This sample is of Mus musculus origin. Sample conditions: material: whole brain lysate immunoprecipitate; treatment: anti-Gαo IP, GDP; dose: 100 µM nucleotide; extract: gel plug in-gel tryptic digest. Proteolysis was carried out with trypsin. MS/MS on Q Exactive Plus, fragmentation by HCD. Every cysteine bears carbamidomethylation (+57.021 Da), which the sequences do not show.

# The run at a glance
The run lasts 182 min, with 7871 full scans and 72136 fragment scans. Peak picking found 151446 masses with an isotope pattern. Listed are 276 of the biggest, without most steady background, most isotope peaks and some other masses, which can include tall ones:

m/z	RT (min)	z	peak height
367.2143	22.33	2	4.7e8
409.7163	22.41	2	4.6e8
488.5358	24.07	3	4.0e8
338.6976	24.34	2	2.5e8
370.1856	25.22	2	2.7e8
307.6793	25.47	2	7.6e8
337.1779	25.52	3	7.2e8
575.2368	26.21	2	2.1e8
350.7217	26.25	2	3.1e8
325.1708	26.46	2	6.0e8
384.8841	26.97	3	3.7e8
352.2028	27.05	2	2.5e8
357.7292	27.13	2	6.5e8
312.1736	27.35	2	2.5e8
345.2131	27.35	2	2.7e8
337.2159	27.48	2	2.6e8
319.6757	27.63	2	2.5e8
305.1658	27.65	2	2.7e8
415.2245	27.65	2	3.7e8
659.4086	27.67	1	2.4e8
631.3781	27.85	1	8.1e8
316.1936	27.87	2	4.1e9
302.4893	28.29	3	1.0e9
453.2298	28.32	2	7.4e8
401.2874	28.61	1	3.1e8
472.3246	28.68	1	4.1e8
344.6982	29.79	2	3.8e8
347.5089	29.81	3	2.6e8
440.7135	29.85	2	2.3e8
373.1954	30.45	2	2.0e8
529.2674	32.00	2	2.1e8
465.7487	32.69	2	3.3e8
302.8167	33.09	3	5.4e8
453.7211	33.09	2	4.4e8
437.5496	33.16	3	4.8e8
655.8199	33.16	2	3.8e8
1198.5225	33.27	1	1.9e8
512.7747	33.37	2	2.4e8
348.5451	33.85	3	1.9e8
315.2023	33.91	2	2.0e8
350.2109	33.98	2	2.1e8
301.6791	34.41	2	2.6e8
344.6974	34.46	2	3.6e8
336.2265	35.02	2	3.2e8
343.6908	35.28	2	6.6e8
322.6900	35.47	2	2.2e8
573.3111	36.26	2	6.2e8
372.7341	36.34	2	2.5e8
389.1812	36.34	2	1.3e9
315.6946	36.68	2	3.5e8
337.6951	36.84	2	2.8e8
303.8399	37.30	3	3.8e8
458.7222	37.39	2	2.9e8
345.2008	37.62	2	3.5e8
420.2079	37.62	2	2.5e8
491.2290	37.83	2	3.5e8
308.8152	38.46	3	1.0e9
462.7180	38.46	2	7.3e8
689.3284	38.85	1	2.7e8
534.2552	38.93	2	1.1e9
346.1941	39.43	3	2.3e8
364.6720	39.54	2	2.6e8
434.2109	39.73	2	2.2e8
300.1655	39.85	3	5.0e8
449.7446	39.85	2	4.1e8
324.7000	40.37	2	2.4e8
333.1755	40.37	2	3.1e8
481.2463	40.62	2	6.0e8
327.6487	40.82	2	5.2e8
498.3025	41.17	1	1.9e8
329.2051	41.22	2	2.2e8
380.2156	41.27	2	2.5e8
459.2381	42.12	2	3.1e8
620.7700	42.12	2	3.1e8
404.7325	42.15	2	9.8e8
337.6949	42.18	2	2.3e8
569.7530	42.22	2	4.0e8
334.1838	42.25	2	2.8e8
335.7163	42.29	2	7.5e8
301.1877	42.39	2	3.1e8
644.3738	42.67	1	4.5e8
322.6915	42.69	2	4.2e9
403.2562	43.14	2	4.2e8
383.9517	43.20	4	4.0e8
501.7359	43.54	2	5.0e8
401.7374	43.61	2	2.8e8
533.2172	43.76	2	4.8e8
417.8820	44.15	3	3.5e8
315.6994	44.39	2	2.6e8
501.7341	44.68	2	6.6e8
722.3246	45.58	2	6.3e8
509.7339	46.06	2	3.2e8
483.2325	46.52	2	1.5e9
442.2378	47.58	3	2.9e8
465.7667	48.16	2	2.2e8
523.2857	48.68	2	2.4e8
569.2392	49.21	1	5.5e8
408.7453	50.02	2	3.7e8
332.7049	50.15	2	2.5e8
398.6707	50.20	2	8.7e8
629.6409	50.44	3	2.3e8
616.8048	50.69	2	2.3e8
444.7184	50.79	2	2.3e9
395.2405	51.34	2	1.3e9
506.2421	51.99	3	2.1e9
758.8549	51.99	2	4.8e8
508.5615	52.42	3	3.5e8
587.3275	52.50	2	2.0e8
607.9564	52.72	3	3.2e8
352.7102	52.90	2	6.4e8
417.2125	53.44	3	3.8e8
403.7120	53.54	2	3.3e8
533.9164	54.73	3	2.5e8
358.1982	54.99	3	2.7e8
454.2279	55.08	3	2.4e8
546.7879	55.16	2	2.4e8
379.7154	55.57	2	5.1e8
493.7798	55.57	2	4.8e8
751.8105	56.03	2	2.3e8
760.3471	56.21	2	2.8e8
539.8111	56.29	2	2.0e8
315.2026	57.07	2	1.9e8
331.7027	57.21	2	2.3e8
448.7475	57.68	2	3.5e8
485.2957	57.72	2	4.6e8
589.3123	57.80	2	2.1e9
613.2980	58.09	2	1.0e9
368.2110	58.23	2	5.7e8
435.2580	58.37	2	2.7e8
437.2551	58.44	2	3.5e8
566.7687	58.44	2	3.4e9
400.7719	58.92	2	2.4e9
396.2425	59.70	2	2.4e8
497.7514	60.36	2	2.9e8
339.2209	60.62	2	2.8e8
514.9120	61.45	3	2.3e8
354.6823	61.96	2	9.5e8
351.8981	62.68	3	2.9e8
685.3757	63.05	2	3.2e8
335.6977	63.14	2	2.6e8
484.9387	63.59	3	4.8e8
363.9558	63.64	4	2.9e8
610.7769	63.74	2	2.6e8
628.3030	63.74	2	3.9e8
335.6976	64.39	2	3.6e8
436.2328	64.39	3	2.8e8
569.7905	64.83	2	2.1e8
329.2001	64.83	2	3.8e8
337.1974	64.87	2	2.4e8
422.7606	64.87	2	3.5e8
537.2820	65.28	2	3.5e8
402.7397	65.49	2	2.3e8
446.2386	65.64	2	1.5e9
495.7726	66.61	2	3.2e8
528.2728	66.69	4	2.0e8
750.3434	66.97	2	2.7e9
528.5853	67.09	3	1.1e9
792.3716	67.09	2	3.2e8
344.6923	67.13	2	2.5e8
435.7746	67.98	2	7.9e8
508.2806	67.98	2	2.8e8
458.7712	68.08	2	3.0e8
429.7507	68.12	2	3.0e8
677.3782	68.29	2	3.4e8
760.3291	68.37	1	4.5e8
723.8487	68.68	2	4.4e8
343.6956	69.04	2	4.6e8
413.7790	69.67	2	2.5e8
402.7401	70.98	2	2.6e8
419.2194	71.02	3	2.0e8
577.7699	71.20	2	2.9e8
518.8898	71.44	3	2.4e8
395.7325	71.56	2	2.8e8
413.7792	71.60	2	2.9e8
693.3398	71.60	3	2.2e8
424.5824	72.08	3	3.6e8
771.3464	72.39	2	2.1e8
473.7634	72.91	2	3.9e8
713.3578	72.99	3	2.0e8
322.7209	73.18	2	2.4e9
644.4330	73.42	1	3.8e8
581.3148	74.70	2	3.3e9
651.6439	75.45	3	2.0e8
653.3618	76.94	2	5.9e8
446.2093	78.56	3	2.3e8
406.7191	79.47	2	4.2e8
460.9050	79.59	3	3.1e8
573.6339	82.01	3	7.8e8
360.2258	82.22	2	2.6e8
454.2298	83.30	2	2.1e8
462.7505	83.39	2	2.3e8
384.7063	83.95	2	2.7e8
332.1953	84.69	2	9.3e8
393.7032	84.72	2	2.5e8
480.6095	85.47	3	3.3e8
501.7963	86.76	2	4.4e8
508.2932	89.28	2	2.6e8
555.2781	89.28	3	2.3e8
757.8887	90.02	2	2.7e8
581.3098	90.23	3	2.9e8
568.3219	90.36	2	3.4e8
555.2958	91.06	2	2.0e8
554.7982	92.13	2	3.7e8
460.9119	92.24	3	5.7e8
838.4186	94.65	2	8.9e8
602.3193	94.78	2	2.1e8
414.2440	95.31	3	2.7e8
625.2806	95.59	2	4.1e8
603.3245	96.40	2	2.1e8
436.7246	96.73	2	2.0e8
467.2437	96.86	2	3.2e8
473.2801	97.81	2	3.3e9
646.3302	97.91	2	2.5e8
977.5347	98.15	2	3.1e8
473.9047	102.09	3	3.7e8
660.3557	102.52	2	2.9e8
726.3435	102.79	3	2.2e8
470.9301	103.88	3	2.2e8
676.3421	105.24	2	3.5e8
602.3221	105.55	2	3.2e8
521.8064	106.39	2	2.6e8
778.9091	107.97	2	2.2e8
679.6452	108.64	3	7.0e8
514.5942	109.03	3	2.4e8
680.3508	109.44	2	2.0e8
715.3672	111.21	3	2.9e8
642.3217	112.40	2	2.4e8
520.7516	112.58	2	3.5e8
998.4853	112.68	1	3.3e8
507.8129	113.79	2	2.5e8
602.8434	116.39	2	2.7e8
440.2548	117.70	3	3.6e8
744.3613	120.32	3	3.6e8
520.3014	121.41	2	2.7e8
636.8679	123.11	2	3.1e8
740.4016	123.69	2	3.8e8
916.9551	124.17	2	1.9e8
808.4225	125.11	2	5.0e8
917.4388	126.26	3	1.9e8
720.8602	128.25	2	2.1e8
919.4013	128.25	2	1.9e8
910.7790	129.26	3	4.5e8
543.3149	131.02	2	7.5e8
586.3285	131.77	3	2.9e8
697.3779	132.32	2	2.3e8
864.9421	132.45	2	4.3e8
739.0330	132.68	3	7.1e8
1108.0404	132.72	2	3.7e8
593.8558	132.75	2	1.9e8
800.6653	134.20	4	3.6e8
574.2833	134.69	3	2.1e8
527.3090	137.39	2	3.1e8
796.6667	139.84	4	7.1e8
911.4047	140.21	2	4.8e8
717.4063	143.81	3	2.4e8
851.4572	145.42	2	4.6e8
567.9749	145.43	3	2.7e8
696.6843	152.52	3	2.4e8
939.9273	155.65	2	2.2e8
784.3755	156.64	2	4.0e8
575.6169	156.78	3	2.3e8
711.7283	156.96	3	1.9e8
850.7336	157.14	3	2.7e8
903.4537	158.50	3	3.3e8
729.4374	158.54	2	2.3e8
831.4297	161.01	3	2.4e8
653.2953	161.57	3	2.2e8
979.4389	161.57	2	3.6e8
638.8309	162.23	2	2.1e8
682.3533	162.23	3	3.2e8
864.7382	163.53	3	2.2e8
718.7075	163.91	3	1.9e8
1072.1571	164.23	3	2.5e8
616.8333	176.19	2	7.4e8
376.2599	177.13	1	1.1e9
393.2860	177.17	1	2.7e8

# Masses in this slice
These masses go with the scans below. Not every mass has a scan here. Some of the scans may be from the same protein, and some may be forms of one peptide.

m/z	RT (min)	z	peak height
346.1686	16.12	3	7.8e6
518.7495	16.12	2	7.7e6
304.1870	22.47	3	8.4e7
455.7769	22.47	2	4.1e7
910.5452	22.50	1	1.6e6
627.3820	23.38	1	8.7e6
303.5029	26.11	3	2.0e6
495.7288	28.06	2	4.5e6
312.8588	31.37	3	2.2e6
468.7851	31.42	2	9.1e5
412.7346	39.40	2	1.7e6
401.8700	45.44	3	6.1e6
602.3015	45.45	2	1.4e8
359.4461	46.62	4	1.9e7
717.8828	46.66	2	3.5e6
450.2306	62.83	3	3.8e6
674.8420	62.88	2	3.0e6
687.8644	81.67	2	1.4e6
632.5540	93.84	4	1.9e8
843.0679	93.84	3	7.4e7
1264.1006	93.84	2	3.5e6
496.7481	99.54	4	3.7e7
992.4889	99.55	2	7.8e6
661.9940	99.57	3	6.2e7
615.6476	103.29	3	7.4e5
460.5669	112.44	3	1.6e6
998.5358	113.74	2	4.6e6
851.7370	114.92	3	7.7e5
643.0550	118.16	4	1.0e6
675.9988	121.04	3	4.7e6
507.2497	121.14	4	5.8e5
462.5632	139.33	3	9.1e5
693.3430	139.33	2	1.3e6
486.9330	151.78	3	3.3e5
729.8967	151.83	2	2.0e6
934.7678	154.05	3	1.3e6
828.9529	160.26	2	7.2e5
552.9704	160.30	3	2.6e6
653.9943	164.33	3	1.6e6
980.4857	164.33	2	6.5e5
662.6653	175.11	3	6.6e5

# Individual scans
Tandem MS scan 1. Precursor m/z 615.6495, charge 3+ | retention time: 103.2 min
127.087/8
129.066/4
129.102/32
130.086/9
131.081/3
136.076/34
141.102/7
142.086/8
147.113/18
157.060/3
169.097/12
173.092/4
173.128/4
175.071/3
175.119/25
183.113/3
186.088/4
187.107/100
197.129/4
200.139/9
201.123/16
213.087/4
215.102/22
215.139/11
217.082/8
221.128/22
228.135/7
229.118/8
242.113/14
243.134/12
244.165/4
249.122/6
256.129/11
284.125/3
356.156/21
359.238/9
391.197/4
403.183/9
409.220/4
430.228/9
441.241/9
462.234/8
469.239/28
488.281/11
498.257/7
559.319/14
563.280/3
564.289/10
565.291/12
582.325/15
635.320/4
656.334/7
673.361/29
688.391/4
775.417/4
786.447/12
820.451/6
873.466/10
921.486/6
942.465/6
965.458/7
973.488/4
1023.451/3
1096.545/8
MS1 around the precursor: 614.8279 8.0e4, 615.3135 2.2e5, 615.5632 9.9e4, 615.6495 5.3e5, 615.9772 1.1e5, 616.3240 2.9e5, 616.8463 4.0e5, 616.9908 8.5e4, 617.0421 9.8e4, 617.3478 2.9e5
Call: [Delta:H(2)C(2)]-SQNIITDSSSLNAEAIR
Probability: 0.90
Protein: Spectrin beta chain, non-erythrocytic 1 (Sptbn1, Q62261)
Identified fragments: {"673.36": "y_6", "469.24": "b_4", "175.12": "y_1", "356.16": "b_3", "582.33": "b_5", "559.32": "y_5", "242.11": "b_2", "786.45": "y_7", "565.29": "b_5-NH3", "488.28": "y_4", "359.24": "y_3", "441.24": "a_4", "656.33": "y_6-NH3"}

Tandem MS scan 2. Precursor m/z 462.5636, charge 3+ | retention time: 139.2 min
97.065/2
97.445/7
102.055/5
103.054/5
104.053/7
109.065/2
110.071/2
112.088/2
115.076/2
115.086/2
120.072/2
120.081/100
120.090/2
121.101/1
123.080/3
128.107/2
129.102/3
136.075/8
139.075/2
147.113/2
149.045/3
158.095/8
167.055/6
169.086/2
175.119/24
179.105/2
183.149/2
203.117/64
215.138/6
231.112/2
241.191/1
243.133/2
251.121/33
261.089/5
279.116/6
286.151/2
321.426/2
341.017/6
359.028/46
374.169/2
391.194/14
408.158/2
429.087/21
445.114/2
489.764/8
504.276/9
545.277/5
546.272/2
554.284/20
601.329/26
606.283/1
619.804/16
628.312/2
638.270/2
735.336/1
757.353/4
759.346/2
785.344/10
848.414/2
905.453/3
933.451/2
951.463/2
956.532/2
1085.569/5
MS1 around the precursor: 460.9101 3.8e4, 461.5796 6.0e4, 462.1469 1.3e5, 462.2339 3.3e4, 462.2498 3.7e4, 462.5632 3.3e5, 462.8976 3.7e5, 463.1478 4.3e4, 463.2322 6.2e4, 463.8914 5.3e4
Call: FMELLEPLSER with a sodium ion in place of a proton (+21.982 Da) (unlocalised)
Probability: 0.90
Protein: Spectrin beta chain, non-erythrocytic 1 (Sptbn1, Q62261)
Identified fragments: {"120.08": "F immonium", "251.12": "a_2", "601.33": "y_5", "175.12": "y_1", "554.28": "y_9(2+)", "619.80": "y_10(2+)", "391.19": "y_3", "785.34": "b_6", "504.28": "y_4", "489.76": "y_8(2+)", "104.05": "M immonium", "215.14": "int EL-CO", "279.12": "b_2", "261.09": "int ME", "102.06": "E immonium", "545.28": "y_9-H2O(2+)", "757.35": "a_6", "286.15": "y_2-H2O", "408.16": "b_3", "112.09": "R-NH3 immonium", "374.17": "y_3-NH3", "848.41": "y_7-NH3", "243.13": "int EL"}

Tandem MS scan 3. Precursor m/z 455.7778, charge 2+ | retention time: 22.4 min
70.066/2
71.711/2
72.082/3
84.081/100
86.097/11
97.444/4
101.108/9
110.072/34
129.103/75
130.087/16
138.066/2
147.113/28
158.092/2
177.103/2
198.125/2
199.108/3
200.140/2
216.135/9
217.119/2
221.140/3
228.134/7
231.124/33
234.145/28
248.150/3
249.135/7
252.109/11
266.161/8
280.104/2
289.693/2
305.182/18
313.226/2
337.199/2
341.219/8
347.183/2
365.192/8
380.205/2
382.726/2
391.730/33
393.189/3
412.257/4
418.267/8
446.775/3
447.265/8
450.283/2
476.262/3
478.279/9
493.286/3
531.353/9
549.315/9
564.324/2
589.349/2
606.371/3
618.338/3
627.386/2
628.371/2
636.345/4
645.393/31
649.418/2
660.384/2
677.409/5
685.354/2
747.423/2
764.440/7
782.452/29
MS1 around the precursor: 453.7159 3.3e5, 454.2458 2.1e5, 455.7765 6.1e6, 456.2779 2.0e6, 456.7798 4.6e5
Call: KHNLLASK
Probability: 0.99
Protein: Spectrin beta chain, non-erythrocytic 1 (Sptbn1, Q62261)
Identified fragments: {"84.08": "K-NH3 immonium", "129.10": "y_1-H2O", "110.07": "H immonium", "391.73": "y_7(2+)", "645.39": "y_6", "782.45": "y_7", "147.11": "y_1", "234.15": "y_2", "305.18": "y_3", "130.09": "y_1-NH3", "252.11": "int HN", "86.10": "L/I immonium", "478.28": "int HNLL", "101.11": "a_1", "531.35": "y_5", "216.14": "y_2-H2O", "418.27": "y_4", "341.22": "int NLL", "266.16": "b_2", "365.19": "int HNL", "447.27": "prec-NH3(2+)", "228.13": "int NL", "764.44": "b_7", "249.14": "b_2-NH3", "677.41": "b_6", "412.26": "int NLLA", "493.29": "b_4", "606.37": "b_5", "248.15": "b_2-H2O", "476.26": "b_4-NH3", "446.78": "prec-H2O(2+)", "660.38": "b_6-NH3", "382.73": "b_7(2+)", "628.37": "y_6-NH3", "649.42": "a_6", "627.39": "y_6-H2O", "200.14": "int NL-CO", "747.42": "b_7-NH3", "589.35": "b_5-NH3", "380.21": "b_3", "217.12": "y_2-NH3"}

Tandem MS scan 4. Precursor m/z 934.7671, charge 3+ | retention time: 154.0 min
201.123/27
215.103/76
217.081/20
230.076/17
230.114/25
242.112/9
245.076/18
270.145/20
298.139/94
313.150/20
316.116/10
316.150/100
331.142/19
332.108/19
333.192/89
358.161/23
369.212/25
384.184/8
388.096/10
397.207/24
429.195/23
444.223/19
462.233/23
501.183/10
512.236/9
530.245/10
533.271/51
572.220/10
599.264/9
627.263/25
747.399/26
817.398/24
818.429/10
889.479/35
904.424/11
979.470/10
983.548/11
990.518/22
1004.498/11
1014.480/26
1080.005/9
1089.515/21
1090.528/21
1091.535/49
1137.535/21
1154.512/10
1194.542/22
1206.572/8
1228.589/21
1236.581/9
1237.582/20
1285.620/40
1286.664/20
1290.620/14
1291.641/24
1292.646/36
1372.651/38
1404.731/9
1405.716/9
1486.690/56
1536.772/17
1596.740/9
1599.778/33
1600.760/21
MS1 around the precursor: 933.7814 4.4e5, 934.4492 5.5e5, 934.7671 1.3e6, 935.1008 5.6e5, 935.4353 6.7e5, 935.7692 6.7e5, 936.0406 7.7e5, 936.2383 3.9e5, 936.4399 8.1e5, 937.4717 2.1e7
Call: VDTVN[Deamidated]NMADELINSGHSDAATIAEWK
Probability: 0.65
Alternative assignments: VDTVNN[Deamidated]MADELINSGHSDAATIAEWK (0.30)
Protein: Spectrin beta chain, non-erythrocytic 1 (Sptbn1, Q62261)
Identified fragments (top candidate): {"316.15": "b_3", "298.14": "b_3-H2O", "333.19": "y_2", "215.10": "b_2", "1486.69": "y_14", "533.27": "y_4", "1091.54": "y_10", "1285.62": "y_12", "1372.65": "y_13", "889.48": "y_8", "1599.78": "y_15", "201.12": "int TV", "747.40": "y_6", "1014.48": "y_19(2+)", "627.26": "b_6-NH3", "397.21": "b_4-H2O", "429.20": "int ADEL", "462.23": "y_3", "358.16": "int DEL", "1194.54": "y_22(2+)", "1228.59": "y_11", "217.08": "int DT", "444.22": "y_3-H2O", "245.08": "int DE", "230.08": "int N[Deamidated]N", "1004.50": "y_9", "530.25": "b_5", "316.12": "int ADE", "1080.01": "y_20(2+)", "512.24": "b_5-H2O"}

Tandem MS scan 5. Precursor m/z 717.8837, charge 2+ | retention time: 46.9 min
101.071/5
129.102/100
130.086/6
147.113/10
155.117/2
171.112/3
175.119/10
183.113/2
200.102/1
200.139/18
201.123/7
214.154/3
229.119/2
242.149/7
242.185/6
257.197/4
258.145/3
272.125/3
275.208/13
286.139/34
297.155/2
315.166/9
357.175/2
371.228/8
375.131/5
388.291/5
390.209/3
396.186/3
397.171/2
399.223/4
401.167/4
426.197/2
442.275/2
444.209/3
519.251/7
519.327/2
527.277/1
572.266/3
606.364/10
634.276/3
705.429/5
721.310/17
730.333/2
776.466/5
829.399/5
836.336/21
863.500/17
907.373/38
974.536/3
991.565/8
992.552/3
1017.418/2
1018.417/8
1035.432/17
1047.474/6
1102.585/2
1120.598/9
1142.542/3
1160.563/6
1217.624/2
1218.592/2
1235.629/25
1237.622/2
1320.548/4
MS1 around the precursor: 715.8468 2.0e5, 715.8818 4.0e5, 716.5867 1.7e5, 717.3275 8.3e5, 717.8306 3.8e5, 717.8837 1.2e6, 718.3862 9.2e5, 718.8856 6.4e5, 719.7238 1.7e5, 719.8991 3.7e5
Call: AKDEQSAVSMLKK
Probability: 0.99
Protein: Spectrin beta chain, non-erythrocytic 1 (Sptbn1, Q62261)
Identified fragments: {"129.10": "y_1-H2O", "1235.63": "y_11", "200.14": "b_2", "863.50": "y_8", "275.21": "y_2", "606.36": "y_5", "147.11": "y_1", "315.17": "b_3", "1120.60": "y_10", "991.57": "y_9", "1047.47": "b_10", "1160.56": "b_11", "130.09": "y_1-NH3", "101.07": "Q immonium", "829.40": "b_8", "776.47": "y_7", "705.43": "y_6", "388.29": "y_3", "257.20": "y_2-H2O", "444.21": "b_4", "1142.54": "b_11-H2O", "974.54": "y_9-NH3", "572.27": "b_5", "258.15": "int SAV", "519.33": "y_4", "183.11": "b_2-NH3", "1102.59": "y_10-H2O", "1218.59": "y_11-NH3", "297.16": "b_3-H2O", "730.33": "b_7", "426.20": "b_4-H2O", "1217.62": "y_11-H2O"}
Probably mixed in: LGDLQADSDESQR (2+, m/z 717.32): b_2 171.11, y_1 175.12, b_3 286.14, y_3 390.21, b_4 399.22, y_4 519.25, y_5 634.28, y_6 721.31, y_7 836.34, y_8 907.37, y_9 1035.43

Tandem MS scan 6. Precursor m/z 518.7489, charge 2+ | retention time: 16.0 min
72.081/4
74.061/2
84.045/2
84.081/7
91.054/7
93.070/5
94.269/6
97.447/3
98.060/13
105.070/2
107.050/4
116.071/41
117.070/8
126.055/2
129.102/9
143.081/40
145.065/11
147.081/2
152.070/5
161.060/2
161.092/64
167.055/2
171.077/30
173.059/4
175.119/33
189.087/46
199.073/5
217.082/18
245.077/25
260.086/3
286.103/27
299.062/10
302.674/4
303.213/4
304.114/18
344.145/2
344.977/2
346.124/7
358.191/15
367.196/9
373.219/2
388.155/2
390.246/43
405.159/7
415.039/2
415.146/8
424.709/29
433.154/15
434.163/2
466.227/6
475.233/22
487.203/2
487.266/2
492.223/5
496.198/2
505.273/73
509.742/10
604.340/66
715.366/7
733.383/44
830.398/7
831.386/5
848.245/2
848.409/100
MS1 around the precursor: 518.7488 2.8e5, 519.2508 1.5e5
Call: STDEVDSKR
Probability: 0.99
Protein: Spectrin beta chain, non-erythrocytic 1 (Sptbn1, Q62261)
Identified fragments: {"848.41": "y_7", "505.27": "y_4", "604.34": "y_5", "161.09": "a_2", "189.09": "b_2", "733.38": "y_6", "390.25": "y_3", "175.12": "y_1", "171.08": "b_2-H2O", "424.71": "y_7(2+)", "286.10": "b_3-H2O", "245.08": "int DE", "475.23": "y_8(2+)", "217.08": "int TD", "304.11": "b_3", "433.15": "b_4", "358.19": "y_6-H2O(2+)", "509.74": "prec-H2O(2+)", "367.20": "y_6(2+)", "415.15": "b_4-H2O", "830.40": "y_7-H2O", "715.37": "y_6-H2O", "84.08": "K-NH3 immonium", "405.16": "a_4", "346.12": "int TDE", "466.23": "y_8-H2O(2+)", "831.39": "y_7-NH3", "199.07": "int TD-H2O", "303.21": "y_2", "72.08": "V immonium", "302.67": "y_5(2+)", "74.06": "T immonium", "344.15": "int DEV", "84.05": "E-H2O immonium", "487.27": "y_4-H2O", "373.22": "y_3-NH3"}

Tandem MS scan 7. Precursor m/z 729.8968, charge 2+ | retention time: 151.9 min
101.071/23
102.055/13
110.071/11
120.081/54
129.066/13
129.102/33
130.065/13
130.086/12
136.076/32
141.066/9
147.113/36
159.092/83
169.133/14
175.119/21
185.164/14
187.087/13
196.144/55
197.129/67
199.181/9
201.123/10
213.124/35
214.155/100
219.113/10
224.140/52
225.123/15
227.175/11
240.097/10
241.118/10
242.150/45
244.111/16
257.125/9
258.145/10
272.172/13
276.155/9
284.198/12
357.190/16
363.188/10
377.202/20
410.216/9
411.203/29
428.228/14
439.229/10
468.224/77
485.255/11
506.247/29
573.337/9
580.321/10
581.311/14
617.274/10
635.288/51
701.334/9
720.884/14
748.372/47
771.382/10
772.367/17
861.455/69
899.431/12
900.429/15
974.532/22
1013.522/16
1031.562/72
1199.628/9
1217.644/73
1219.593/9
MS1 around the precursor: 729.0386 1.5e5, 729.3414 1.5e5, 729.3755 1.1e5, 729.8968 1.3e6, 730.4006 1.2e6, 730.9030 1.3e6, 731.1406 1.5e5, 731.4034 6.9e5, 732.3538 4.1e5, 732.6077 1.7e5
Call: QLWGLLIEETEK
Probability: 0.99
Protein: Spectrin beta chain, non-erythrocytic 1 (Sptbn1, Q62261)
Identified fragments: {"214.16": "a_2", "159.09": "W immonium", "468.22": "b_4-NH3", "1217.64": "y_10", "1031.56": "y_9", "861.46": "y_7", "224.14": "b_2-H2O", "635.29": "y_5", "748.37": "y_6", "242.15": "b_2", "147.11": "y_1", "129.10": "y_1-H2O", "506.25": "y_4", "411.20": "b_3-NH3", "101.07": "a_1", "974.53": "y_8", "377.20": "y_3", "357.19": "int LWG", "225.12": "b_2-NH3", "720.88": "prec-H2O(2+)", "581.31": "b_5-NH3", "428.23": "b_3", "102.06": "E immonium", "130.09": "y_1-NH3", "284.20": "int GLL", "227.18": "int LL", "485.26": "b_4", "617.27": "y_5-H2O", "258.15": "y_2-H2O", "580.32": "b_5-H2O", "199.18": "int LL-CO", "276.16": "y_2", "410.22": "b_3-H2O", "1199.63": "y_10-H2O"}

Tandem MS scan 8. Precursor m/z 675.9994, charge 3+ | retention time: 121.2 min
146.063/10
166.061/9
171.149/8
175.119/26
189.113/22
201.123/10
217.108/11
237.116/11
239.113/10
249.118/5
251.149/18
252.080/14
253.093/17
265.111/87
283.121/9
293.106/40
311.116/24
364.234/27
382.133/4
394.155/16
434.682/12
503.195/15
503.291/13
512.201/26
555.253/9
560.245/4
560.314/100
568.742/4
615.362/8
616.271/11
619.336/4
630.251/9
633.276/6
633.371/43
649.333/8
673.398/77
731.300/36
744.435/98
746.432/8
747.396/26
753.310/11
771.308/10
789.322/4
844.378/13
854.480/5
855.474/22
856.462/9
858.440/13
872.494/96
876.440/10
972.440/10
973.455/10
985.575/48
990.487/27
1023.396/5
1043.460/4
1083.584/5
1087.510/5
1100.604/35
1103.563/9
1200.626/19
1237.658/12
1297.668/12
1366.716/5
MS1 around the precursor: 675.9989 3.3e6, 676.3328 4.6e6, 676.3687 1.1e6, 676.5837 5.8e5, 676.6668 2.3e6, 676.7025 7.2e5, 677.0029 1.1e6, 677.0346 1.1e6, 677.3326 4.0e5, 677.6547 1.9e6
Call: [Delta:H(2)C(2)]-M[Oxidation]HTTFEHDIQALGTQVR
Probability: 0.85
Alternative assignments: another sequence or form (0.15)
Protein: Spectrin beta chain, non-erythrocytic 1 (Sptbn1, Q62261)
Identified fragments: {"560.31": "y_5", "744.44": "y_7", "872.49": "y_8", "673.40": "y_6", "985.58": "y_9", "293.11": "b_2-H2O", "1100.60": "y_10", "512.20": "b_8-H2O(2+)", "175.12": "y_1", "311.12": "b_2", "855.47": "y_8-NH3", "253.09": "int HD", "394.16": "b_3-H2O", "503.29": "y_4", "858.44": "y_15(2+)", "1237.66": "y_11", "771.31": "b_6-H2O", "146.06": "a_1", "239.11": "int HT", "283.12": "a_2", "1366.72": "y_12", "854.48": "y_8-H2O", "1023.40": "b_8-H2O", "1083.58": "y_10-NH3", "382.13": "int EHD", "619.34": "y_11(2+)", "568.74": "b_9-H2O(2+)", "789.32": "b_6"}

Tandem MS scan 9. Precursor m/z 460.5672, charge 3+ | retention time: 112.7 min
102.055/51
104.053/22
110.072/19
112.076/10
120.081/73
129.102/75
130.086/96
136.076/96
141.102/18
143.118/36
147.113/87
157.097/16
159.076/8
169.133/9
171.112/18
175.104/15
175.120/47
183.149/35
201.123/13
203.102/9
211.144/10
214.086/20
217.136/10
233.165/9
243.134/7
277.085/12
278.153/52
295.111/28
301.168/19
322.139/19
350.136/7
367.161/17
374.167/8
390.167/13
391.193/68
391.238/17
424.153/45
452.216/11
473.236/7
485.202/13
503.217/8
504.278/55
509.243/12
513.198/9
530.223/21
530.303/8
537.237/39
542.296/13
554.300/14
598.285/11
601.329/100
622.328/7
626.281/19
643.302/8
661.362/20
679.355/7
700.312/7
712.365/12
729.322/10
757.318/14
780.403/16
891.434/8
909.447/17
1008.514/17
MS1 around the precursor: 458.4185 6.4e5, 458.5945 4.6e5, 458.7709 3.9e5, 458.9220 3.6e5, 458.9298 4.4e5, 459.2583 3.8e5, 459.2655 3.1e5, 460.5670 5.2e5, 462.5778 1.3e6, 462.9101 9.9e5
Against scan 2, the neutral mass is about 5.99 Da lighter. The peaks in common include scan 2's y_1, y_3, y_4 and y_5.
Call: FM[Oxidation]ELLEPLSER
Probability: 0.99
Protein: Spectrin beta chain, non-erythrocytic 1 (Sptbn1, Q62261)
Identified fragments: {"601.33": "y_5", "120.08": "F immonium", "391.19": "y_3", "504.28": "y_4", "102.06": "E immonium", "175.12": "y_1", "424.15": "b_3", "537.24": "b_4", "295.11": "b_2", "104.05": "M immonium", "301.17": "y_5(2+)", "390.17": "int M[Oxidation]EL", "712.37": "y_6-H2O", "509.24": "a_4", "374.17": "y_3-NH3", "473.24": "b_4-CH4SO"}

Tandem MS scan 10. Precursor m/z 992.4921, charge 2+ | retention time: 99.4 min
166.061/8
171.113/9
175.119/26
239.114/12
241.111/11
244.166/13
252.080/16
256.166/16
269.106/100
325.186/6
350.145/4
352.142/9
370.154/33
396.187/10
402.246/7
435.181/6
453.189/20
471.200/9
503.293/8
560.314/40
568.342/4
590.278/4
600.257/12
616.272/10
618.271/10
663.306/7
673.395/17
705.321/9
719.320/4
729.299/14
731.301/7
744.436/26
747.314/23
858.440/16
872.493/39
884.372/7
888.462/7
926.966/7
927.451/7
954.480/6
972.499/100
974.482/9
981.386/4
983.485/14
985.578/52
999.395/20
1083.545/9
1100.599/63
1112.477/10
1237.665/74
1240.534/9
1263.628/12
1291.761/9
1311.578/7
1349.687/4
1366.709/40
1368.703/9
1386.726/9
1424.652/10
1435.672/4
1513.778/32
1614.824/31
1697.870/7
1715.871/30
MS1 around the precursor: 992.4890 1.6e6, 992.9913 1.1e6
Relative to scan 8, the neutral mass is about 42.01 Da lighter. Shared peaks include that scan's y_6, y_7, y_8, y_9, y_10, y_11, y_12 and y_15(2+). Moved by the same mass: that scan's b_2 to 269.11, b_6 to 747.31.
Call: MHTTFEHDIQALGTQVR
Probability: 0.99
Protein: Spectrin beta chain, non-erythrocytic 1 (Sptbn1, Q62261)
Identified fragments: {"269.11": "b_2", "1237.67": "y_11", "1100.60": "y_10", "985.58": "y_9", "560.31": "y_5", "1366.71": "y_12", "872.49": "y_8", "370.15": "b_3", "1513.78": "y_13", "1614.82": "y_14", "1715.87": "y_15", "175.12": "y_1", "744.44": "y_7", "747.31": "b_6", "453.19": "b_4-H2O", "999.40": "b_8", "673.40": "y_6", "858.44": "y_15(2+)", "983.49": "prec-H2O(2+)", "729.30": "b_6-H2O", "239.11": "int HT", "600.26": "b_5-H2O", "241.11": "a_2", "1112.48": "b_9", "1424.65": "b_12", "618.27": "b_5", "471.20": "b_4", "352.14": "b_3-H2O", "1240.53": "b_10", "171.11": "int LG", "503.29": "y_4", "402.25": "y_3", "884.37": "b_7", "1697.87": "y_15-H2O", "1311.58": "b_11", "926.97": "y_16(2+)", "1349.69": "y_12-NH3", "590.28": "a_5", "719.32": "a_6", "981.39": "b_8-H2O"}

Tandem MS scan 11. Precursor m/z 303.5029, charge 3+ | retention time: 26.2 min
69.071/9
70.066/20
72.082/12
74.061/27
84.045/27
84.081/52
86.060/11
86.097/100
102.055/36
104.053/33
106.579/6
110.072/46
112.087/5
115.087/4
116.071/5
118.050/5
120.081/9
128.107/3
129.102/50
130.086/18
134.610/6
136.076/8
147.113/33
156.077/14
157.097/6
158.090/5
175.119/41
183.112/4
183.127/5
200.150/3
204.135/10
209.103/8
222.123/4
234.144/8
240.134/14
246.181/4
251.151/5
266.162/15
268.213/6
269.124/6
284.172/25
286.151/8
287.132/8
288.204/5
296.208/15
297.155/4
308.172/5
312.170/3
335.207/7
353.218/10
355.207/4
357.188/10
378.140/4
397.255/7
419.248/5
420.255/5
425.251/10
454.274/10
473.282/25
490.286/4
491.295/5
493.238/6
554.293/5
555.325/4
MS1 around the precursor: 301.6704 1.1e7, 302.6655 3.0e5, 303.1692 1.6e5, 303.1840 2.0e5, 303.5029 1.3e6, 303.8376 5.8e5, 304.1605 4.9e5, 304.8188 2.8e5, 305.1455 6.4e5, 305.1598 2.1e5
Call: [Delta:H(2)C(2)]-RLEEAHK
Probability: 0.65
Alternative assignments: another sequence or form (0.35)
Protein: Spectrin beta chain, non-erythrocytic 1 (Sptbn1, Q62261), if the peptide is right
Identified fragments: {"86.10": "L/I immonium", "84.08": "K-NH3 immonium", "129.10": "y_1-H2O", "110.07": "H immonium", "102.06": "E immonium", "147.11": "y_1", "84.05": "E-H2O immonium", "74.06": "y_1(2+)", "284.17": "y_2", "130.09": "y_1-NH3", "296.21": "b_2", "266.16": "y_2-H2O", "425.25": "b_3", "397.26": "a_3", "268.21": "a_2", "554.29": "b_4", "183.13": "b_1", "112.09": "R-NH3 immonium", "355.21": "y_3"}

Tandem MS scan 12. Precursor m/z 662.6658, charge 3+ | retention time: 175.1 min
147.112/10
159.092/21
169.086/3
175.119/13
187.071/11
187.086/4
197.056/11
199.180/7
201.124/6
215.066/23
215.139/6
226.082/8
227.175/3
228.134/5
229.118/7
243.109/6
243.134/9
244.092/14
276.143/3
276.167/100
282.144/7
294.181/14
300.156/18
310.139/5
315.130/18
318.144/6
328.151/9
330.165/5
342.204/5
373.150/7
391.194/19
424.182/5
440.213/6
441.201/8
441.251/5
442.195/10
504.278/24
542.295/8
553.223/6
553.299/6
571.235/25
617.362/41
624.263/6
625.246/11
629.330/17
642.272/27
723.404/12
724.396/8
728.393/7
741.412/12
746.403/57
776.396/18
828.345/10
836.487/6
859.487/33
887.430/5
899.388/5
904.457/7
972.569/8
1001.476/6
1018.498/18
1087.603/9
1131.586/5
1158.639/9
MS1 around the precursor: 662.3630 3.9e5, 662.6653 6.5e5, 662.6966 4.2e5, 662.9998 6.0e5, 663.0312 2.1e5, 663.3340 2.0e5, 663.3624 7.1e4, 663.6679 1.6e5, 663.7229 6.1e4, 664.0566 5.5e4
Call: [Acetyl]-DGLNEAWADLLELIDTR
Probability: 0.70
Alternative assignments: another sequence or form (0.30)
Protein: Spectrin beta chain, non-erythrocytic 1 (Sptbn1, Q62261), if the peptide is right
Identified fragments: {"276.17": "y_2", "746.40": "y_6", "617.36": "y_5", "859.49": "y_7", "642.27": "b_6", "571.24": "b_5", "504.28": "y_4", "215.07": "b_2", "159.09": "W immonium", "391.19": "y_3", "300.16": "a_3", "315.13": "int NEA", "244.09": "int NE", "175.12": "y_1", "197.06": "b_2-H2O", "625.25": "b_6-NH3", "187.07": "a_2", "828.35": "b_7", "442.20": "b_4", "1087.60": "y_9", "328.15": "b_3", "243.13": "int LE", "1158.64": "y_10", "972.57": "y_8", "226.08": "int NE-H2O", "199.18": "int LL-CO", "229.12": "int DL", "373.15": "int WAD", "728.39": "y_6-H2O", "215.14": "int LE-CO", "553.22": "b_5-H2O", "201.12": "int DL-CO", "624.26": "b_6-H2O", "424.18": "b_4-H2O", "228.13": "int LN", "330.17": "int IDT", "899.39": "b_8", "310.14": "b_3-H2O", "342.20": "int DLL", "227.18": "int LL"}

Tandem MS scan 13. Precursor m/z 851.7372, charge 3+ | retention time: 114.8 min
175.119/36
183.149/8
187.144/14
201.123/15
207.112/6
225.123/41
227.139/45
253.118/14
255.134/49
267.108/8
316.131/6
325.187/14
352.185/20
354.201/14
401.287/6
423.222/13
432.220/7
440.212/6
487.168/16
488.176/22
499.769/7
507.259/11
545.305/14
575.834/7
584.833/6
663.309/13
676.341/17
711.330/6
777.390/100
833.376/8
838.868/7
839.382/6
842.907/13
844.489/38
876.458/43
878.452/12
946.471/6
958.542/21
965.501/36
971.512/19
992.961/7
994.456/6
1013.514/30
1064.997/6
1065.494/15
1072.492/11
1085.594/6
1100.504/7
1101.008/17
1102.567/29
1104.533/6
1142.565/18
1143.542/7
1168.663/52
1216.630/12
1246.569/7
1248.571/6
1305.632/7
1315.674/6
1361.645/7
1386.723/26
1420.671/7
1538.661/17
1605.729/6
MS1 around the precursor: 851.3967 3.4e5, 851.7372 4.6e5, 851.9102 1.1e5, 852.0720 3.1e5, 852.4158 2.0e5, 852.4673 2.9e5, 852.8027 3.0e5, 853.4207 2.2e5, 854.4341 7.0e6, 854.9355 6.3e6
Call: [Delta:H(2)C(2)]-EVVAGSHELGQDYEHVTMLQER
Probability: 0.90
Protein: Spectrin beta chain, non-erythrocytic 1 (Sptbn1, Q62261)
Identified fragments: {"777.39": "y_6", "255.13": "b_2", "227.14": "a_2", "876.46": "y_7", "175.12": "y_1", "1013.51": "y_8", "1142.57": "y_9", "676.34": "y_5", "1101.01": "y_19(2+) M+1", "201.12": "int VT", "1065.49": "y_18(2+) M+1", "354.20": "b_3", "545.31": "y_4", "507.26": "y_8(2+)", "267.11": "int HE", "1100.50": "y_19(2+)", "992.96": "y_16(2+)", "1305.63": "y_10", "1420.67": "y_11", "432.22": "y_3", "1065.00": "y_18(2+)", "1605.73": "y_13", "1248.57": "b_12", "839.38": "b_15(2+)"}

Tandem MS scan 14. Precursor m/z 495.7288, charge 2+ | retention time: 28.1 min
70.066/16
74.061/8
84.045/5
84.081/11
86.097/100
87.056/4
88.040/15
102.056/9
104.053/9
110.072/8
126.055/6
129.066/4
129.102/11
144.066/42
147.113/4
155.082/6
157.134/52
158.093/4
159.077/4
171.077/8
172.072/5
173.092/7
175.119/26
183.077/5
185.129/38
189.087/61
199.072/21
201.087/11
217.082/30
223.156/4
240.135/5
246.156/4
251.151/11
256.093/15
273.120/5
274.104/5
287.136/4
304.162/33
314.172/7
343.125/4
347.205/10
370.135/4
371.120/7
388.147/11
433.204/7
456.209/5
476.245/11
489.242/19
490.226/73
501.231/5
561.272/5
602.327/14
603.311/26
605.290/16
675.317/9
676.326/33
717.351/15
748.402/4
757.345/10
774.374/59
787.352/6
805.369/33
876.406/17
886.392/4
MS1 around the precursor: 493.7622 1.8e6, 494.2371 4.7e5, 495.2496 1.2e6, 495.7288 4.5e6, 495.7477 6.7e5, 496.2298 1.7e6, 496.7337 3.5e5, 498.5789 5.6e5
Call: DTGNIGQ[Deamidated]ER
Probability: 0.99
Protein: Spectrin beta chain, non-erythrocytic 1 (Sptbn1, Q62261)
Identified fragments: {"86.10": "L/I immonium", "490.23": "y_4", "189.09": "a_2", "774.37": "y_7", "304.16": "y_2", "217.08": "b_2", "603.31": "y_5", "175.12": "y_1", "199.07": "b_2-H2O", "717.35": "y_6", "256.09": "b_3-H2O", "88.04": "a_1", "388.15": "b_4", "757.35": "y_7-NH3", "102.06": "E immonium", "74.06": "T immonium", "433.20": "y_3", "371.12": "b_4-NH3", "172.07": "int GN", "84.05": "E-H2O immonium", "274.10": "b_3", "501.23": "b_5", "273.12": "int TGN", "87.06": "N immonium", "370.14": "b_4-H2O", "287.14": "y_2-NH3", "158.09": "y_1-NH3", "159.08": "int TG"}

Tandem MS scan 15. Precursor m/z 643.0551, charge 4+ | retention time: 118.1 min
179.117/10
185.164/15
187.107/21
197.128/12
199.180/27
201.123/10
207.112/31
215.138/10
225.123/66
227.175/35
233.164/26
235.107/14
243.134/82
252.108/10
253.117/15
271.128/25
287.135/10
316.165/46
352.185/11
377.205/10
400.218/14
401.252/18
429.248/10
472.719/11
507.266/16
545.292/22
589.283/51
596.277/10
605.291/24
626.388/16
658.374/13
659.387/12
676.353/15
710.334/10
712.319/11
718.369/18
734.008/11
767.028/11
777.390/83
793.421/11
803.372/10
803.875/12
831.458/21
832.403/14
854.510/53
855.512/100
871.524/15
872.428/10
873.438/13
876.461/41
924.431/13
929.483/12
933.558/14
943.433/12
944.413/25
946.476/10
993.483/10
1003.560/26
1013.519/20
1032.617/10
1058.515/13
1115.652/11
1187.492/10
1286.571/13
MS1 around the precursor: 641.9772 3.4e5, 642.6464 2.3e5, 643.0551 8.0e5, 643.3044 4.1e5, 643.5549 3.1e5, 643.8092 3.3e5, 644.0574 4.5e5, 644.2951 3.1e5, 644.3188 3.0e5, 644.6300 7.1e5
Call: unidentified

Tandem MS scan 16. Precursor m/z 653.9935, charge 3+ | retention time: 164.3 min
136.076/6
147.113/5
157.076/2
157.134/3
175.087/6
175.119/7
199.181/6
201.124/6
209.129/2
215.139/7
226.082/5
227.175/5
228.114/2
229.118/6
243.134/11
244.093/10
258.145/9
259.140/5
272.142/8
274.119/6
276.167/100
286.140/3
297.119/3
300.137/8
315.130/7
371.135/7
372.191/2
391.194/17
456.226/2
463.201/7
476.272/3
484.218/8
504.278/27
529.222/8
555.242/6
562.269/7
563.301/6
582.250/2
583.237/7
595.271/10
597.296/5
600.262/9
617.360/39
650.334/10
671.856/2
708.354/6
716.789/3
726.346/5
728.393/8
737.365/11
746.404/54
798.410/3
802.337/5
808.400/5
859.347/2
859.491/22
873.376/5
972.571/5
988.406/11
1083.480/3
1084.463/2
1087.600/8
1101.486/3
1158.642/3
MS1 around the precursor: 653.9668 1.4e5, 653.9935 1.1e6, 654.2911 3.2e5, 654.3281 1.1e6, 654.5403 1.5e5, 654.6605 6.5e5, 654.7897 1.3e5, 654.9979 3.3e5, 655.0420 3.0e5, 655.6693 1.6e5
Call: DGLNEAW[Oxidation]ADLLELIDTR
Probability: 0.90
Protein: Spectrin beta chain, non-erythrocytic 1 (Sptbn1, Q62261)
Identified fragments: {"276.17": "y_2", "746.40": "y_6", "617.36": "y_5", "504.28": "y_4", "859.49": "y_7", "391.19": "y_3", "988.41": "b_9", "243.13": "int LE", "244.09": "int NE", "600.26": "b_6", "258.15": "a_3", "728.39": "y_6-H2O", "529.22": "b_5", "1087.60": "y_9", "175.12": "y_1", "215.14": "int LE-CO", "315.13": "int NEA", "583.24": "b_6-NH3", "199.18": "int LL-CO", "229.12": "int DL", "201.12": "int DL-CO", "274.12": "int AW[Oxidation]", "226.08": "int NE-H2O", "259.14": "y_2-NH3", "802.34": "b_7", "873.38": "b_8", "972.57": "y_8", "227.18": "int LL", "297.12": "int NEA-H2O", "286.14": "b_3", "1101.49": "b_10", "1083.48": "b_10-H2O", "1158.64": "y_10", "1084.46": "b_10-NH3", "671.86": "y_11-H2O(2+)", "582.25": "b_6-H2O"}

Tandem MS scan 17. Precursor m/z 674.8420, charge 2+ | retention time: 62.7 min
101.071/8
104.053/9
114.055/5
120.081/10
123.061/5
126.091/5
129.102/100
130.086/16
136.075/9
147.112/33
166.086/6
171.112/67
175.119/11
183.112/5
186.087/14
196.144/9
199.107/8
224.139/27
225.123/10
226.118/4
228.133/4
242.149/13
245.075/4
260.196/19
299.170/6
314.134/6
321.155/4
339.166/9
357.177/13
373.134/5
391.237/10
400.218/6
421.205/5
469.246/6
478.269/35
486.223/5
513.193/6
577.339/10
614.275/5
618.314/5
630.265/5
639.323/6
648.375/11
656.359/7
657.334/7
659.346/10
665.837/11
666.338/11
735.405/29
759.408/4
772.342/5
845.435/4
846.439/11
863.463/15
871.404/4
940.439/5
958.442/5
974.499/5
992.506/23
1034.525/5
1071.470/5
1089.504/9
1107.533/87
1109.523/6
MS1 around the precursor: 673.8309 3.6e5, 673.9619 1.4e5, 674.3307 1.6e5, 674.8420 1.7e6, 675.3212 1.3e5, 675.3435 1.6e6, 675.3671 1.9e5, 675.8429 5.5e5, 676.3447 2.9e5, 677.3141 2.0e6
Call: [Acetyl]-AKDEQSAVSMLK
Probability: 0.85
Alternative assignments: another sequence or form (0.15)
Protein: Spectrin beta chain, non-erythrocytic 1 (Sptbn1, Q62261)
Identified fragments: {"129.10": "y_1-H2O", "1107.53": "y_10", "171.11": "int AV", "478.27": "y_4", "147.11": "y_1", "735.41": "y_7", "224.14": "b_2-H2O", "992.51": "y_9", "260.20": "y_2", "130.09": "y_1-NH3", "863.46": "y_8", "357.18": "b_3", "242.15": "b_2", "846.44": "y_8-NH3", "666.34": "prec-H2O(2+) M+1", "648.38": "y_6", "665.84": "prec-H2O(2+)", "391.24": "y_3", "577.34": "y_5", "225.12": "b_2-NH3", "104.05": "M immonium", "339.17": "b_3-H2O", "101.07": "Q immonium", "958.44": "b_9", "486.22": "b_4", "940.44": "b_9-H2O", "974.50": "y_9-H2O", "114.06": "b_1", "1071.47": "b_10-H2O", "618.31": "y_11(2+)", "373.13": "int DEQ", "614.28": "b_5", "772.34": "b_7", "245.08": "int DE"}

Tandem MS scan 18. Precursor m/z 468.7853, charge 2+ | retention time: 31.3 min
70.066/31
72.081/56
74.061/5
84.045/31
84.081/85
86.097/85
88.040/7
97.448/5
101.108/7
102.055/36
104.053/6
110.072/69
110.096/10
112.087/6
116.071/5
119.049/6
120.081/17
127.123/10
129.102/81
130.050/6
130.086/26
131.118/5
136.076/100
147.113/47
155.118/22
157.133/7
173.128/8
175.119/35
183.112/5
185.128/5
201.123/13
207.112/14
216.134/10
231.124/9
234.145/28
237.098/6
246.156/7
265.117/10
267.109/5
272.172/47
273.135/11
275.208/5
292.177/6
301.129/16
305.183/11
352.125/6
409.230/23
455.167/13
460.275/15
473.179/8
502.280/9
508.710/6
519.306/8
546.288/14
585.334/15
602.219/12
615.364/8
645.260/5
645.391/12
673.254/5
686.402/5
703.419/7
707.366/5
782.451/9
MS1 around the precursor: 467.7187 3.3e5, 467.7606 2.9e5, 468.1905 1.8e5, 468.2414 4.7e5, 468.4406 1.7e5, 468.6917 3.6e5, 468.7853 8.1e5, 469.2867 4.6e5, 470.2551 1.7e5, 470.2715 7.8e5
Against scan 3, the neutral mass is about 26.01 Da heavier. Shared peaks include scan 3's y_1, y_2, y_3, y_6 and y_7. Shifted by that mass: scan 3's b_2 to 292.18, b_4 to 519.31, b_6 to 703.42.
Call: [Delta:H(2)C(2)]-KHNLLASK
Probability: 0.85
Alternative assignments: another sequence or form (0.15)
Protein: Spectrin beta chain, non-erythrocytic 1 (Sptbn1, Q62261)
Identified fragments: {"86.10": "L/I immonium", "84.08": "K-NH3 immonium", "129.10": "y_1-H2O", "110.07": "H immonium", "147.11": "y_1", "234.15": "y_2", "130.09": "y_1-NH3", "155.12": "b_1", "460.28": "prec-NH3(2+)", "201.12": "y_4-NH3(2+)", "645.39": "y_6", "305.18": "y_3", "127.12": "a_1", "216.13": "y_2-H2O", "782.45": "y_7", "502.28": "b_4-NH3", "519.31": "b_4", "615.36": "b_5-NH3", "703.42": "b_6", "101.11": "K immonium", "292.18": "b_2", "686.40": "b_6-NH3"}

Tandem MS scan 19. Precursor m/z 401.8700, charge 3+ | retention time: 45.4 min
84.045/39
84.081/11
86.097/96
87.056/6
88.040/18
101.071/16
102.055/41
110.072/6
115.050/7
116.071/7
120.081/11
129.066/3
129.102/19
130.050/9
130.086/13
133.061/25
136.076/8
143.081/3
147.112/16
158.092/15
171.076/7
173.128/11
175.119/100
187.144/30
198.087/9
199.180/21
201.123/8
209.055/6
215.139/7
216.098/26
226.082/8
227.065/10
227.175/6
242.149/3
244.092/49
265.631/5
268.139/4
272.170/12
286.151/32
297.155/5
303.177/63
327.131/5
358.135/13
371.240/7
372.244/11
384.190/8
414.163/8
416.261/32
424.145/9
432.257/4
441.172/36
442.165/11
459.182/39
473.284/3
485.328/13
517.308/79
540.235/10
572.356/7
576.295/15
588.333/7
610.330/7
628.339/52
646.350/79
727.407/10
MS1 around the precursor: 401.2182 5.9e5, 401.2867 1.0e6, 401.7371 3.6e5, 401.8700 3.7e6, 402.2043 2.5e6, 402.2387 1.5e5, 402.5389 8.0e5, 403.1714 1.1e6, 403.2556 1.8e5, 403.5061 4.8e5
Call: DQNTVETLQR
Probability: 0.99
Protein: Spectrin beta chain, non-erythrocytic 1 (Sptbn1, Q62261)
Identified fragments: {"175.12": "y_1", "86.10": "L/I immonium", "517.31": "y_4", "646.35": "y_5", "303.18": "y_2", "628.34": "y_5-H2O", "244.09": "b_2", "102.06": "E immonium", "84.05": "E-H2O immonium", "459.18": "b_4", "441.17": "b_4-H2O", "286.15": "y_2-NH3", "416.26": "y_3", "187.14": "int TL-CO", "216.10": "a_2", "88.04": "a_1", "101.07": "Q immonium", "158.09": "y_1-NH3", "358.14": "b_3", "173.13": "int TV-CO", "227.07": "b_2-NH3", "540.24": "b_5-H2O", "727.41": "y_6-H2O", "226.08": "b_2-H2O", "201.12": "int TV", "215.14": "int TL", "87.06": "N immonium", "242.15": "int LQ"}

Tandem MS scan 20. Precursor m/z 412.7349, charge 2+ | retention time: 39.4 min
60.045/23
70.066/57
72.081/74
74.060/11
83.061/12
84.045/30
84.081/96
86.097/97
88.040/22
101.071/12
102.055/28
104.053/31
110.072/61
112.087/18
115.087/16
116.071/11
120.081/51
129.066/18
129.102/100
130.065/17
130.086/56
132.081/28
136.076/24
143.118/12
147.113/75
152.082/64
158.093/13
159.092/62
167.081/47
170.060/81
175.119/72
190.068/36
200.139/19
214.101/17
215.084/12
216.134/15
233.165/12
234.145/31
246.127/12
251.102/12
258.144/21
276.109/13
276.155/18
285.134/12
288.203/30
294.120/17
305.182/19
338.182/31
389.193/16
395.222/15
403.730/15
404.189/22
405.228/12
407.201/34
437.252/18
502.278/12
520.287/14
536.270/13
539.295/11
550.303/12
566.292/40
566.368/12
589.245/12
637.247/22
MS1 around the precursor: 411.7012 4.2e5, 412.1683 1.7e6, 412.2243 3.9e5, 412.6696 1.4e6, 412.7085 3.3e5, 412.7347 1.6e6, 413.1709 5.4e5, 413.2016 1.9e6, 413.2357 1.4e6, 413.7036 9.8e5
Against scan 3, this peptide measures about 86.09 Da lighter. The peaks in common include that scan's y_1, y_2 and y_3. Moved by the same mass: scan 3's b_3 to 294.12 (b_2 here), b_4 to 407.20 (b_3 here), b_5 to 520.29 (b_4 here).
Call: [Acetyl]-HNLLASK
Probability: 0.85
Alternative assignments: another sequence or form (0.15)
Protein: Spectrin beta chain, non-erythrocytic 1 (Sptbn1, Q62261)
Identified fragments: {"129.10": "y_1-H2O", "86.10": "L/I immonium", "84.08": "K-NH3 immonium", "147.11": "y_1", "152.08": "a_1", "110.07": "H immonium", "130.09": "y_1-NH3", "407.20": "b_3", "234.15": "y_2", "60.05": "S immonium", "305.18": "y_3", "294.12": "b_2", "389.19": "b_3-H2O", "403.73": "prec-H2O(2+)", "216.13": "y_2-H2O", "520.29": "b_4", "276.11": "b_2-H2O", "502.28": "b_4-H2O"}

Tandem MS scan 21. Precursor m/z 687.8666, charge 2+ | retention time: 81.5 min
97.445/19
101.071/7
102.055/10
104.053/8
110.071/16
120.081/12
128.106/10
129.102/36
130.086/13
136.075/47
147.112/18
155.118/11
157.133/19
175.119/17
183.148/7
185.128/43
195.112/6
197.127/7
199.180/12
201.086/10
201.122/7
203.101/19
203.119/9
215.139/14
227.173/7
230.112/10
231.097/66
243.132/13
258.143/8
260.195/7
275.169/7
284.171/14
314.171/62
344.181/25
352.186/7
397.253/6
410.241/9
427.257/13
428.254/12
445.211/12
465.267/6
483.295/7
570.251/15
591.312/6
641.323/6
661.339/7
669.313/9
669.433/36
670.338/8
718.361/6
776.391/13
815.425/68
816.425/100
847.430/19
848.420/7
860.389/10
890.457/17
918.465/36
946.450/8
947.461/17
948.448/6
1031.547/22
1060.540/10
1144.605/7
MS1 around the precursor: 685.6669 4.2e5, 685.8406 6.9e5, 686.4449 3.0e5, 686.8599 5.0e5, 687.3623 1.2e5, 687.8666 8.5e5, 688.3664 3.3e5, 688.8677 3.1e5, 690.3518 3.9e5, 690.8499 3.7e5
Call: TQ[Deamidated]ILAASYELHK
Probability: 0.99
Protein: Spectrin beta chain, non-erythrocytic 1 (Sptbn1, Q62261)
Identified fragments: {"231.10": "b_2", "136.08": "Y immonium", "129.10": "y_1-H2O", "918.47": "y_8", "344.18": "b_3", "1031.55": "y_9", "203.10": "a_2", "847.43": "y_7", "147.11": "y_1", "110.07": "H immonium", "284.17": "y_2", "427.26": "int Q[Deamidated]ILA", "776.39": "y_6", "130.09": "y_1-NH3", "102.06": "E immonium", "230.11": "int AAS", "397.25": "y_3"}

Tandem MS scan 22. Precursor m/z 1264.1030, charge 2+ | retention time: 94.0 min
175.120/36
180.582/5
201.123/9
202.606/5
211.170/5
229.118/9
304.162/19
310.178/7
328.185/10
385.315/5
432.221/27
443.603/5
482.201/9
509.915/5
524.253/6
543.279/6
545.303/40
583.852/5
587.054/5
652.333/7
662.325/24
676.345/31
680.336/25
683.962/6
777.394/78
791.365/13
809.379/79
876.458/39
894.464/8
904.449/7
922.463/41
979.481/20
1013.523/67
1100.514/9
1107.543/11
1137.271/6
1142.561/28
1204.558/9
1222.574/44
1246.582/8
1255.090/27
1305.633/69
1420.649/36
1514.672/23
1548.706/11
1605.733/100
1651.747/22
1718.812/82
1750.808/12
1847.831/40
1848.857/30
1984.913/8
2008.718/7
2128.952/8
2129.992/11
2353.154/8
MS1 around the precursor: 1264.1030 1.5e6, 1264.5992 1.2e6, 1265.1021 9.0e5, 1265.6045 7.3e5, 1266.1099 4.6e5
Against scan 13, this peptide measures about 26.00 Da lighter. Shared peaks include scan 13's y_6, y_7, y_8, y_9, y_10, y_11, y_13 and y_19(2+). Shifted by that mass: scan 13's b_12 to 1222.57.
Call: EVVAGSHELGQDYEHVTMLQER
Probability: 0.99
Protein: Spectrin beta chain, non-erythrocytic 1 (Sptbn1, Q62261)
Identified fragments: {"1605.73": "y_13", "1718.81": "y_14", "809.38": "b_8", "777.39": "y_6", "1305.63": "y_10", "1013.52": "y_8", "1222.57": "b_12", "922.46": "b_9", "545.30": "y_4", "1847.83": "y_15", "876.46": "y_7", "175.12": "y_1", "1420.65": "y_11", "676.35": "y_5", "1142.56": "y_9", "432.22": "y_3", "1255.09": "prec-H2O(2+)", "680.34": "b_7", "662.33": "b_7-H2O", "1514.67": "b_14", "1651.75": "b_15", "979.48": "b_10", "304.16": "y_2", "791.37": "b_8-H2O", "1750.81": "b_16", "1548.71": "y_12", "1107.54": "b_11", "328.19": "b_3", "1100.51": "y_19(2+)", "201.12": "a_2", "1204.56": "b_12-H2O", "229.12": "b_2", "2128.95": "y_18", "1984.91": "y_16", "894.46": "a_9", "310.18": "b_3-H2O", "904.45": "b_9-H2O", "543.28": "b_6"}

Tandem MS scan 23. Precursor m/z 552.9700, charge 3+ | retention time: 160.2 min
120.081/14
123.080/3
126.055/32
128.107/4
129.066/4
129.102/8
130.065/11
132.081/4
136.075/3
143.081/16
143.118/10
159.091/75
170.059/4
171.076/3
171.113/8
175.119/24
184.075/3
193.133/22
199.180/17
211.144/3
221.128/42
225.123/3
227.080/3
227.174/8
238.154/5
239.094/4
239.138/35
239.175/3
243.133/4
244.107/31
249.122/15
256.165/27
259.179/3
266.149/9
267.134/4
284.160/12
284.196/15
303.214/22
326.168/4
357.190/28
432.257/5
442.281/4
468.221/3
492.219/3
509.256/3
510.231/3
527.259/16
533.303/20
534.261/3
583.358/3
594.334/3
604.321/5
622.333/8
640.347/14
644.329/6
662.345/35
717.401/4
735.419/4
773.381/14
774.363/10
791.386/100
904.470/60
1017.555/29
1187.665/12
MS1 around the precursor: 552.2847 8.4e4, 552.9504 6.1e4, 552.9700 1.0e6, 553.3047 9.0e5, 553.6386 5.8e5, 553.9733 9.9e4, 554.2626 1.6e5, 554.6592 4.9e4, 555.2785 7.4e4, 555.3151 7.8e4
Call: [Acetyl]-QLWGLLIEETEKR
Probability: 0.85
Alternative assignments: another sequence or form (0.15)
Protein: Spectrin beta chain, non-erythrocytic 1 (Sptbn1, Q62261)
Identified fragments: {"791.39": "y_6", "159.09": "W immonium", "904.47": "y_7", "662.35": "y_5", "244.11": "int WG", "1017.56": "y_8", "357.19": "int LWG", "256.17": "a_2", "175.12": "y_1", "303.21": "y_2", "533.30": "y_4", "199.18": "int LL-CO", "143.08": "a_1", "527.26": "b_4", "284.20": "int GLL", "640.35": "b_5", "773.38": "y_6-H2O", "1187.67": "y_10", "284.16": "b_2", "143.12": "int GL-CO", "774.36": "y_6-NH3", "266.15": "b_2-H2O", "227.17": "int LL", "622.33": "b_5-H2O", "171.11": "int GL", "644.33": "y_5-H2O", "432.26": "y_3", "267.13": "b_2-NH3", "243.13": "int IE", "735.42": "b_6-H2O", "510.23": "b_4-NH3", "225.12": "int IE-H2O", "171.08": "b_1", "594.33": "y_10(2+)"}

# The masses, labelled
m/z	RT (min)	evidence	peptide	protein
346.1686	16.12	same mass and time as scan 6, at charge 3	STDEVDSKR	Sptbn1
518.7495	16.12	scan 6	STDEVDSKR	Sptbn1
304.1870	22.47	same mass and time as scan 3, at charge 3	KHNLLASK	Sptbn1
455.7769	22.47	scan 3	KHNLLASK	Sptbn1
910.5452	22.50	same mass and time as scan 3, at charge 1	KHNLLASK	Sptbn1
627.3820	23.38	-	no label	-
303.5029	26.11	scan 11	[Delta:H(2)C(2)]-RLEEAHK (uncertain)	Sptbn1, if the peptide is right
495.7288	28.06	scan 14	DTGNIGQ[Deamidated]ER	Sptbn1
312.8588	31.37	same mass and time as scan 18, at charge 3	[Delta:H(2)C(2)]-KHNLLASK	Sptbn1
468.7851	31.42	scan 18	[Delta:H(2)C(2)]-KHNLLASK	Sptbn1
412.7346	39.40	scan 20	[Acetyl]-HNLLASK	Sptbn1
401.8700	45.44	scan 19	DQNTVETLQR	Sptbn1
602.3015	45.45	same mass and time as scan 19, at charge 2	DQNTVETLQR	Sptbn1
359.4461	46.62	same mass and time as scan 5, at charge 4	AKDEQSAVSMLKK	Sptbn1
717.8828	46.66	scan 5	AKDEQSAVSMLKK	Sptbn1
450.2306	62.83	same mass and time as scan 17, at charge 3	[Acetyl]-AKDEQSAVSMLK	Sptbn1
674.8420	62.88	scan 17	[Acetyl]-AKDEQSAVSMLK	Sptbn1
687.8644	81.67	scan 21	TQ[Deamidated]ILAASYELHK	Sptbn1
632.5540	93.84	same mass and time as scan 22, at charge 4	EVVAGSHELGQDYEHVTMLQER	Sptbn1
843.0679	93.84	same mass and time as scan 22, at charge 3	EVVAGSHELGQDYEHVTMLQER	Sptbn1
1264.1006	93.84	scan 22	EVVAGSHELGQDYEHVTMLQER	Sptbn1
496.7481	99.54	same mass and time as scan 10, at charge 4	MHTTFEHDIQALGTQVR	Sptbn1
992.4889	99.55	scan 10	MHTTFEHDIQALGTQVR	Sptbn1
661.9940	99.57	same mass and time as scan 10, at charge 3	MHTTFEHDIQALGTQVR	Sptbn1
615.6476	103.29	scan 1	[Delta:H(2)C(2)]-SQNIITDSSSLNAEAIR	Sptbn1
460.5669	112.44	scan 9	FM[Oxidation]ELLEPLSER	Sptbn1
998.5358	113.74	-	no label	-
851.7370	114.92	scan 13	[Delta:H(2)C(2)]-EVVAGSHELGQDYEHVTMLQER	Sptbn1
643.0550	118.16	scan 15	no label	-
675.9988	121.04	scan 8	[Delta:H(2)C(2)]-M[Oxidation]HTTFEHDIQALGTQVR	Sptbn1
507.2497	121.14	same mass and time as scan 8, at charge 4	[Delta:H(2)C(2)]-M[Oxidation]HTTFEHDIQALGTQVR	Sptbn1
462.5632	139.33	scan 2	FMELLEPLSER + a sodium ion in place of a proton (+21.982 Da) (site open)	Sptbn1
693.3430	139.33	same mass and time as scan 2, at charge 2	FMELLEPLSER with a sodium ion in place of a proton (+21.982 Da); the site is not settled	Sptbn1
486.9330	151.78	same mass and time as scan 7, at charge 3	QLWGLLIEETEK	Sptbn1
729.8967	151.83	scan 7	QLWGLLIEETEK	Sptbn1
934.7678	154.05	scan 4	VDTVN[Deamidated]NMADELINSGHSDAATIAEWK (site uncertain)	Sptbn1
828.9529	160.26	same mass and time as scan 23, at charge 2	[Acetyl]-QLWGLLIEETEKR	Sptbn1
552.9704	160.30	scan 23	[Acetyl]-QLWGLLIEETEKR	Sptbn1
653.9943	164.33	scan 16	DGLNEAW[Oxidation]ADLLELIDTR	Sptbn1
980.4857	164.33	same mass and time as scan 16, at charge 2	DGLNEAW[Oxidation]ADLLELIDTR	Sptbn1
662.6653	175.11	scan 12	[Acetyl]-DGLNEAWADLLELIDTR (uncertain)	Sptbn1, if the peptide is right

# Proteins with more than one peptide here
- Scans 1, 2, 3, 4, 5, 6, 7, 8, 9, 10, 13, 14, 16, 17, 18, 19, 20, 21, 22 and 23: 16 peptides of Spectrin beta chain, non-erythrocytic 1 (Sptbn1, Q62261). These scans cover residues 1452-1460, 1467-1485, 1548-1564, 1572-1584, 1621-1633, 1718-1739, 1746-1809 and 1835-1861 of its 2363 residues. Scans 11 and 12 may belong here too.